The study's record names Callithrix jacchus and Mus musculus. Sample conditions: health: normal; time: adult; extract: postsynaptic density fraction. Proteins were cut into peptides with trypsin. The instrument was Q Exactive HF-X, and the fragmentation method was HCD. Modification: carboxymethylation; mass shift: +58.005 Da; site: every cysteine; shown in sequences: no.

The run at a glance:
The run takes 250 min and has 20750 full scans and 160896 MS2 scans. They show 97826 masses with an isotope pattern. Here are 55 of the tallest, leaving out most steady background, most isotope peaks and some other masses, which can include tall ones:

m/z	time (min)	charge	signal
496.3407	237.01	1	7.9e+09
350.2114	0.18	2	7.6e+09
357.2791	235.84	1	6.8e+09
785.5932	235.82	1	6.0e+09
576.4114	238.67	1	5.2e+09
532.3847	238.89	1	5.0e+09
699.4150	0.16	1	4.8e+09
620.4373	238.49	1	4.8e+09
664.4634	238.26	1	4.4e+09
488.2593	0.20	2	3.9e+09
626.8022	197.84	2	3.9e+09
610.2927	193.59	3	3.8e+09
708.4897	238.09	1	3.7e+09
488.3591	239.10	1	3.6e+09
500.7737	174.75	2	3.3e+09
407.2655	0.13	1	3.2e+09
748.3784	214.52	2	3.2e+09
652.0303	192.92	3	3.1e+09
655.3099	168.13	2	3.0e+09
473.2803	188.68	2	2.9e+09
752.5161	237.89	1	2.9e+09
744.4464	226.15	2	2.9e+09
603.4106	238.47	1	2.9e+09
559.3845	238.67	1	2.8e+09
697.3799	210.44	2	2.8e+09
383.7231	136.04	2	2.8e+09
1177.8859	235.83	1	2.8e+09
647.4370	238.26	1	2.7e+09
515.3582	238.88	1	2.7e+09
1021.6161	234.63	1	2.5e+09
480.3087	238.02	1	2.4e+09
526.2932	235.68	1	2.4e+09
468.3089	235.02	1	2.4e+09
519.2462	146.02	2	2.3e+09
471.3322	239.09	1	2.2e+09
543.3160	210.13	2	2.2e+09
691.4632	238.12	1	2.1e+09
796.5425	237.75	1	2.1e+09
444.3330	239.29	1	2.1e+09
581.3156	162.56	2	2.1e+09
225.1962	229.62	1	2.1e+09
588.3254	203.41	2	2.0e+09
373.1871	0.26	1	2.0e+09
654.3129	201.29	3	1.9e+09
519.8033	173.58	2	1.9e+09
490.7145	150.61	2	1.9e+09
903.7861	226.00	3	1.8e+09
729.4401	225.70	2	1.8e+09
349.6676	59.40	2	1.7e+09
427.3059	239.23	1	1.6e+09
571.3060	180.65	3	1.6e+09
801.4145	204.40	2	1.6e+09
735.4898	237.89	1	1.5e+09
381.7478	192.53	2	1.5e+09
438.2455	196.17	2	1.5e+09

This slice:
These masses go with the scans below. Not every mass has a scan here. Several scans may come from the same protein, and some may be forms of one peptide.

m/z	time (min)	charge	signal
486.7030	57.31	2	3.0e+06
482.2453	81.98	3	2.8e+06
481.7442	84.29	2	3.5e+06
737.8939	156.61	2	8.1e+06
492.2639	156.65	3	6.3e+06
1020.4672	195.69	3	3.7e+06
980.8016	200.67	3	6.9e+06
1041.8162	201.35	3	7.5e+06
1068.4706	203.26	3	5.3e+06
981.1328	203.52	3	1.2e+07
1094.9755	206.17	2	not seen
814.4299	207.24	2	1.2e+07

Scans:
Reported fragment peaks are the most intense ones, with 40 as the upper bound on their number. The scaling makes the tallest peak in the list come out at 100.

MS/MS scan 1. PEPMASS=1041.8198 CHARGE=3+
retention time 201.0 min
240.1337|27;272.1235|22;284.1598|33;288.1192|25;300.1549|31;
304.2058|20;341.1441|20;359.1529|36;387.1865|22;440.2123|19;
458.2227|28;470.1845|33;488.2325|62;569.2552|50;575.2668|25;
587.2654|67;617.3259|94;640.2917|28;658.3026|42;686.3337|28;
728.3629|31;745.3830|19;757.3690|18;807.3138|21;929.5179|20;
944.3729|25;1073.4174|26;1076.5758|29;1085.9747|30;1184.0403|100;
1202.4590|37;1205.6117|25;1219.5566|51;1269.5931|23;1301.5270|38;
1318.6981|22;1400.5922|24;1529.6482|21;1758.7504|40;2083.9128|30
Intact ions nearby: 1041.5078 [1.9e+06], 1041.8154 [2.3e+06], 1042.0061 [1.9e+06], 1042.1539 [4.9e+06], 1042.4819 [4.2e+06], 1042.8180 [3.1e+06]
Peak labels: {"488.23": "y4", "575.27": "y5", "807.31": "y7", "944.37": "y8", "1073.42": "y9", "1202.46": "y10", "1301.53": "y11", "1400.59": "y12", "1529.65": "y13", "1758.75": "y15", "2083.91": "y18", "1085.97": "y19++", "1184.04": "y21++", "1219.56": "y22++", "387.19": "b4", "458.22": "b5", "587.27": "b6", "686.33": "b7", "757.37": "b8", "240.13": "b3-H2O", "440.21": "b5-H2O", "569.26": "b6-H2O", "272.12": "int(AEA)", "284.16": "int(PVS)", "288.12": "int(SAE)", "300.15": "int(AEV)", "341.14": "int(TQE-H2O)", "359.15": "int(TQE)"}
Best candidate: VSAEAEVAPVSPEVTQEVVEEHCASPEDK
Probability correct: 0.99

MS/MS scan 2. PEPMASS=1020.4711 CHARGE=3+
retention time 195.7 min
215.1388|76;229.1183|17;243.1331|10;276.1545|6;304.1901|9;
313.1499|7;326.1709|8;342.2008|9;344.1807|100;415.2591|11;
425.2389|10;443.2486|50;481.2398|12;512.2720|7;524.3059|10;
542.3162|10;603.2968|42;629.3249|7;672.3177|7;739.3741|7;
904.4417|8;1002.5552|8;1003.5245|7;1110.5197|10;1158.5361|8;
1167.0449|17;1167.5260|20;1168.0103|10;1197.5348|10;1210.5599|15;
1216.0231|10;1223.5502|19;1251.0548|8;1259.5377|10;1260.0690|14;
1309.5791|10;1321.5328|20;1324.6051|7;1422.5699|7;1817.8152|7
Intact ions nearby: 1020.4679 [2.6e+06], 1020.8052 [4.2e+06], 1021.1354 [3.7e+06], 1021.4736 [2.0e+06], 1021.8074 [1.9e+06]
Peak labels: {"276.15": "y2", "603.30": "y5", "1321.53": "y10", "1422.57": "y11", "1216.02": "y22++", "1259.54": "y23++", "215.14": "b2", "344.18": "b3", "443.25": "b4", "542.32": "b5", "672.32": "y6-H3PO4", "1223.55": "y10-H3PO4", "1324.61": "y11-H3PO4", "1167.04": "y22-H3PO4++", "1210.56": "y23-H3PO4++", "326.17": "b3-H2O", "425.24": "b4-H2O", "524.31": "b5-H2O", "229.12": "int(EV)", "243.13": "int(LE)", "313.15": "int(PSQ)", "342.20": "int(LEV)"}
Best candidate: TLEVVSPSQSVTGSAGHTPYYQS[Phospho]PTEEK
Probability correct: 0.90

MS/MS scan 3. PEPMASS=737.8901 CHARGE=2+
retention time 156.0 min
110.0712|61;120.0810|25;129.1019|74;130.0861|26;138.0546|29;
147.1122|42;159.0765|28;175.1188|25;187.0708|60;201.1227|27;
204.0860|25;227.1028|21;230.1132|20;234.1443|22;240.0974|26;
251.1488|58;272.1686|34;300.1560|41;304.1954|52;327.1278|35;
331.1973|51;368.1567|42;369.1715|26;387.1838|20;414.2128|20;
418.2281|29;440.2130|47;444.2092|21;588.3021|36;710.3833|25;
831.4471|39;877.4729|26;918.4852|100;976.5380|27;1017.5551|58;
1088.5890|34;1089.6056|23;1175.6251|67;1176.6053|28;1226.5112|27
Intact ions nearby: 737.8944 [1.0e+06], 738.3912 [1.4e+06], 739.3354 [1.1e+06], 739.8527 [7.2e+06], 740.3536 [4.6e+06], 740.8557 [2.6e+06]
Peak labels: {"147.11": "y1", "234.14": "y2", "331.20": "y3", "418.23": "y4", "831.45": "y8", "918.49": "y9", "1017.56": "y10", "1088.59": "y11", "1175.63": "y12", "187.07": "b2", "300.16": "b3", "387.18": "b4", "129.10": "y1-H2O", "130.09": "y1-NH3", "369.17": "b4-H2O", "440.21": "b5-H2O", "159.08": "a2", "201.12": "int(IS)"}
Best candidate: DAISAVSGDKLSPSK
Probability correct: 0.99

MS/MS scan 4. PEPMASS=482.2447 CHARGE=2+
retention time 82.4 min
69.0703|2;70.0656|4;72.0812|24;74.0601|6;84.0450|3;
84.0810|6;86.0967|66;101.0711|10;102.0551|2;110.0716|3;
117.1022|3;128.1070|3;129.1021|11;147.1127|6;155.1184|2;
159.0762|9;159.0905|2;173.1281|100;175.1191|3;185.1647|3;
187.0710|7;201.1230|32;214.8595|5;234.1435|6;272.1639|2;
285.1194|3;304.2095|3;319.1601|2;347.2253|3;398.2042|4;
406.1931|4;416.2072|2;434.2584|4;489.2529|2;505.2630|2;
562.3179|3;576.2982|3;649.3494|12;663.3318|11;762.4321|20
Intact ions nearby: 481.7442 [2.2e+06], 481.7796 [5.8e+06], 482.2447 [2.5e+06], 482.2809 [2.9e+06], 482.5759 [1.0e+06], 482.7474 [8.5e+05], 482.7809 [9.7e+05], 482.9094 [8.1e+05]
Peak labels: {"147.11": "y1", "319.16": "y3", "406.19": "y4", "505.26": "y5", "576.30": "y6", "663.33": "y7", "187.07": "b2", "129.10": "y1-H2O", "159.08": "a2", "72.08": "immonium V", "84.08": "immonium K-NH3", "86.10": "immonium L/I"}
Best candidate: DAISAVSGDK selected as M+1
Probability correct: 0.95

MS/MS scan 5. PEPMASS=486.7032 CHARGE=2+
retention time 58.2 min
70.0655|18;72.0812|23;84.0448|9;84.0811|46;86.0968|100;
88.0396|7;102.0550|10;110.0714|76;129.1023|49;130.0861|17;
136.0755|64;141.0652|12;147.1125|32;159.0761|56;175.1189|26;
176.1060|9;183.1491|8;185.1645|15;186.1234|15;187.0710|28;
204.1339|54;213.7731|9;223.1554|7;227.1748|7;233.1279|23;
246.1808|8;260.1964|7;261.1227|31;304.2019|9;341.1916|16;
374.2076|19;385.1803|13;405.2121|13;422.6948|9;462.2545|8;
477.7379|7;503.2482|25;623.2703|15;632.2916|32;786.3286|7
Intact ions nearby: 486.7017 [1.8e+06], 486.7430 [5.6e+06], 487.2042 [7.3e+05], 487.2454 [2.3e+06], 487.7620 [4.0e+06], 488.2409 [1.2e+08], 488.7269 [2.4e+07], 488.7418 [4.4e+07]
Peak labels: {"147.11": "y1", "246.18": "y2", "462.25": "y4", "623.27": "y5", "786.33": "y6", "187.07": "b2", "129.10": "y1-H2O", "130.09": "y1-NH3", "88.04": "a1", "159.08": "a2", "72.08": "immonium V", "84.04": "immonium E-H2O", "84.08": "immonium K-NH3", "102.06": "immonium E", "136.08": "immonium Y"}
Best candidate: DAYCSEVK
Probability correct: 0.99

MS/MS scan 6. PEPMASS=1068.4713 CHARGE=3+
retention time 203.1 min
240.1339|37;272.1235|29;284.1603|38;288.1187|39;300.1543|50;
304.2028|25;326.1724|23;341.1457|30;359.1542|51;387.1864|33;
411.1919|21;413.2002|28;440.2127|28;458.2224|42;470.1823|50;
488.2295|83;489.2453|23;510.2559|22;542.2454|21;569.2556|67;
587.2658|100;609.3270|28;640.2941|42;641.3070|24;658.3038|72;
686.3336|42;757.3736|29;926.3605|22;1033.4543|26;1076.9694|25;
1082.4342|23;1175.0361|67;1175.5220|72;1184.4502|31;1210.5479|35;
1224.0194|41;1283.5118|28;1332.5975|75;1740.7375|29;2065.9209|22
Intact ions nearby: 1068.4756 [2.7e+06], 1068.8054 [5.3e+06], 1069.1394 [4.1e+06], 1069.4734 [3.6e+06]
Against scan 1, the neutral mass is about 79.95 Da heavier. The peaks in common include scan 1's b4, b5, b6, b7, b8 and y4. Shifted by that mass, divided by the ion's charge: that scan's y21++ to 1224.02.
Peak labels: {"488.23": "y4", "1082.43": "y18++", "1224.02": "y21++", "387.19": "b4", "458.22": "b5", "587.27": "b6", "686.33": "b7", "757.37": "b8", "926.36": "y8-H3PO4", "1184.45": "y10-H3PO4", "1283.51": "y11-H3PO4", "1740.74": "y15-H3PO4", "2065.92": "y18-H3PO4", "1033.45": "y18-H3PO4++", "1076.97": "y19-H3PO4++", "1175.04": "y21-H3PO4++", "1210.55": "y22-H3PO4++", "240.13": "b3-H2O", "440.21": "b5-H2O", "569.26": "b6-H2O", "272.12": "int(AEA)", "284.16": "int(PVS)", "288.12": "int(SAE)", "300.15": "int(AEV)", "326.17": "int(PEV)", "341.15": "int(TQE-H2O)", "359.15": "int(TQE)", "413.20": "int(VSPE)", "510.26": "int(PVSPE)", "609.33": "int(PVSPEV)"}
Best candidate: VSAEAEVAPVSPEVTQEVVEEHCAS[Phospho]PEDK
Probability correct: 0.85
Other candidates: none of these (prob. 0.15)

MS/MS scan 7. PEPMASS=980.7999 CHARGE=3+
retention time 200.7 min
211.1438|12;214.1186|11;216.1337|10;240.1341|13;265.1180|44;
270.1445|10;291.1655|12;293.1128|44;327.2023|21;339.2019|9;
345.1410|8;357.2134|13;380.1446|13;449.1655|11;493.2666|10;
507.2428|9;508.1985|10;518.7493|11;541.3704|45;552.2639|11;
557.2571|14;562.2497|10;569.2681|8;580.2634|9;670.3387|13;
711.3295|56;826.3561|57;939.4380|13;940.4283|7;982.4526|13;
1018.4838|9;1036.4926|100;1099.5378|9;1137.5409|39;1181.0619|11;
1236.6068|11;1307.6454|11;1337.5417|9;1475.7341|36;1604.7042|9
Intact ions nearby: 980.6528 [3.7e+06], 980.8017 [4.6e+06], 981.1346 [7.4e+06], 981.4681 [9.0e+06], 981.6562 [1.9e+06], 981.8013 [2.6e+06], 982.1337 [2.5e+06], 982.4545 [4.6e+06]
Peak labels: {"291.17": "y3", "507.24": "y5", "711.33": "y7", "826.36": "y8", "939.44": "y9", "1036.49": "y10", "518.75": "y10++", "1137.54": "y11", "569.27": "y11++", "1236.61": "y12", "1307.65": "y13", "1475.73": "y15", "1099.54": "y21++", "1181.06": "y22++", "293.11": "b2", "380.14": "b3", "580.26": "b5", "1337.54": "b11", "216.13": "y2-H2O", "1018.48": "y10-H2O", "449.17": "b4-H2O", "562.25": "b5-H2O", "265.12": "a2", "552.26": "a5", "211.14": "int(PL)", "240.13": "int(PAA)", "339.20": "int(PAAV)", "345.14": "int(SQE)"}
Best candidate: YESSLYSQEYSKPAAVTPLN[Deamidated]GFSEGSK
Probability correct: 0.99

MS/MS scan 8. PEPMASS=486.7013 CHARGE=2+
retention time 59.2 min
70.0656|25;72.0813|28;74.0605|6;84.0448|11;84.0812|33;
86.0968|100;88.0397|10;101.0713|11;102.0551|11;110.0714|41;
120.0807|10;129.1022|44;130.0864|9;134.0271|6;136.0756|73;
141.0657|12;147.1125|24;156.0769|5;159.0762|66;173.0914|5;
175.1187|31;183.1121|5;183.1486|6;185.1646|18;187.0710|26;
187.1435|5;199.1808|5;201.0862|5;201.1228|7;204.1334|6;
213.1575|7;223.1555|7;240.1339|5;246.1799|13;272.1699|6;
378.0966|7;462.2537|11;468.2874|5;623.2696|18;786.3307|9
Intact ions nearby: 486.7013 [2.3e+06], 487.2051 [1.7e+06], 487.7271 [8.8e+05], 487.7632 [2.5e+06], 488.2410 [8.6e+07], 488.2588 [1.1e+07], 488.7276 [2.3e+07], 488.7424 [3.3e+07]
Same precursor as scan 5. Recurring here: scan 5's b2, y1, y2, y4, y5 and y6.
Peak labels: {"147.11": "y1", "246.18": "y2", "462.25": "y4", "623.27": "y5", "786.33": "y6", "187.07": "b2", "129.10": "y1-H2O", "130.09": "y1-NH3", "88.04": "a1", "159.08": "a2", "378.10": "int(CSE)", "72.08": "immonium V", "84.04": "immonium E-H2O", "84.08": "immonium K-NH3", "102.06": "immonium E", "136.08": "immonium Y"}
Best candidate: DAYCSEVK
Probability correct: 0.99

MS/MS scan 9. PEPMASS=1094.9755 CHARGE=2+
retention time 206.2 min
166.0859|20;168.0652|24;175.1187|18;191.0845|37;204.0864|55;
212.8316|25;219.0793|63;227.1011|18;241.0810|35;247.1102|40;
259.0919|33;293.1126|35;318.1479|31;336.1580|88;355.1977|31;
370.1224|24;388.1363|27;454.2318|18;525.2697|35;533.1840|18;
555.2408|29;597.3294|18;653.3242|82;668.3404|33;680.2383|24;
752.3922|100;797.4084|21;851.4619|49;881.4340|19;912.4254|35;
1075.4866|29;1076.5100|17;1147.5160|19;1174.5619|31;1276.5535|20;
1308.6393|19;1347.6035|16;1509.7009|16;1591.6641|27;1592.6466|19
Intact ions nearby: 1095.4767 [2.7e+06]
Peak labels: {"336.16": "y3", "1509.70": "y13", "259.09": "b2", "388.14": "b3", "680.24": "b5", "1147.52": "b9", "1276.55": "b10", "1347.60": "b11", "1591.66": "b13", "318.15": "y3-H2O", "241.08": "b2-H2O", "370.12": "b3-H2O", "533.18": "b4-H2O", "355.20": "int(PEK)"}
Best candidate: EEEYEPEKIEAEDYVM[Oxidation]AV
Probability correct: 0.90

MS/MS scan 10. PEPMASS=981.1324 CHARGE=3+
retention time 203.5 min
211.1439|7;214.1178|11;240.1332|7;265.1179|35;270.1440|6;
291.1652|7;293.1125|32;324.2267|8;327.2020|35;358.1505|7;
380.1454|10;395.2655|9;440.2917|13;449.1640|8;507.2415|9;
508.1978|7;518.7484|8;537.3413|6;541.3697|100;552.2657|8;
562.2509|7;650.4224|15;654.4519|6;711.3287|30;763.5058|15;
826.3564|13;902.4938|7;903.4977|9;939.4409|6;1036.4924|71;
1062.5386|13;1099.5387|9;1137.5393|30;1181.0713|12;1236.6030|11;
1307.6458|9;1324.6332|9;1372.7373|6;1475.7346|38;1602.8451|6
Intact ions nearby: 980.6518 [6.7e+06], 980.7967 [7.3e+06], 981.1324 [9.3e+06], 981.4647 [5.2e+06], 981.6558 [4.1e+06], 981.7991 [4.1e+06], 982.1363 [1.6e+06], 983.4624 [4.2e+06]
Peak labels: {"291.17": "y3", "507.24": "y5", "711.33": "y7", "826.36": "y8", "939.44": "y9", "1036.49": "y10", "518.75": "y10++", "1137.54": "y11", "1236.60": "y12", "1307.65": "y13", "1475.73": "y15", "1099.54": "y21++", "1181.07": "y22++", "1324.63": "y25++", "293.11": "b2", "380.15": "b3", "449.16": "b4-H2O", "562.25": "b5-H2O", "265.12": "a2", "211.14": "int(PL)", "240.13": "int(PAA)"}
Best candidate: YESSLYSQEYSKPAAVTPLN[Deamidated]GFSEGSK selected as M+1
Probability correct: 0.90

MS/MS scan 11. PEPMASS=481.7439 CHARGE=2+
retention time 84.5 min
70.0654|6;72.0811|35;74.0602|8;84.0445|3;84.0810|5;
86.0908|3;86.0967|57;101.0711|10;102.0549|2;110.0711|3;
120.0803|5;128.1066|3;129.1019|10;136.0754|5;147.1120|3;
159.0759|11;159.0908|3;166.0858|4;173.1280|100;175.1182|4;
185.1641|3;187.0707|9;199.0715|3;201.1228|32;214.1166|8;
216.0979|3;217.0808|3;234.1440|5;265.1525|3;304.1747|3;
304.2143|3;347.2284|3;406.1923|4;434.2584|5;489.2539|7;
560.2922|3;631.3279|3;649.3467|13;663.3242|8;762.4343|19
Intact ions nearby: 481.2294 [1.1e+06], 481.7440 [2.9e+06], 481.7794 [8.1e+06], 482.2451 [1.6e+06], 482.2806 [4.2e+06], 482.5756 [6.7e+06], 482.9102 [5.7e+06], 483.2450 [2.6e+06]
Against scan 3, the neutral mass is about 512.29 Da lighter. Shared peaks include scan 3's b2 and y1. Moved by the same mass: that scan's y9 to 406.19 (y4 here), y12 to 663.32 (y7 here).
Peak labels: {"147.11": "y1", "406.19": "y4", "663.32": "y7", "187.07": "b2", "129.10": "y1-H2O", "159.08": "a2", "72.08": "immonium V", "84.08": "immonium K-NH3", "86.10": "immonium L/I"}
Best candidate: DAISAVSGDK
Probability correct: 0.90

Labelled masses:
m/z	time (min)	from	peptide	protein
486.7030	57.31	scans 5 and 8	DAYCSEVK	MAP1B
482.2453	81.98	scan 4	DAISAVSGDK selected as M+1	MAP1B
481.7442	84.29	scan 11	DAISAVSGDK	MAP1B
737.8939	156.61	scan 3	DAISAVSGDKLSPSK	MAP1B
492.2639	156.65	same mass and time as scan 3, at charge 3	DAISAVSGDKLSPSK	MAP1B
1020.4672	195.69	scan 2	TLEVVSPSQSVTGSAGHTPYYQS[Phospho]PTEEK	MAP1B
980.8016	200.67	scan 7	YESSLYSQEYSKPAAVTPLN[Deamidated]GFSEGSK	MAP1B
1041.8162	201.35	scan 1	VSAEAEVAPVSPEVTQEVVEEHCASPEDK	MAP1B
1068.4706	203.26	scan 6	VSAEAEVAPVSPEVTQEVVEEHCAS[Phospho]PEDK	MAP1B
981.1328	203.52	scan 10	YESSLYSQEYSKPAAVTPLN[Deamidated]GFSEGSK selected as M+1	MAP1B
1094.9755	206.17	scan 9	EEEYEPEKIEAEDYVM[Oxidation]AV	MAP1B
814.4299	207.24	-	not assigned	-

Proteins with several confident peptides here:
- Scans 1, 2, 3, 4, 5, 6, 7, 8, 9, 10 and 11: 7 peptides of Microtubule associated protein 1B (MAP1B, F6RH40). These scans cover residues 903-920, 1037-1063, 1097-1104, 1113-1127 and 1160-1216 of its 2339 residues.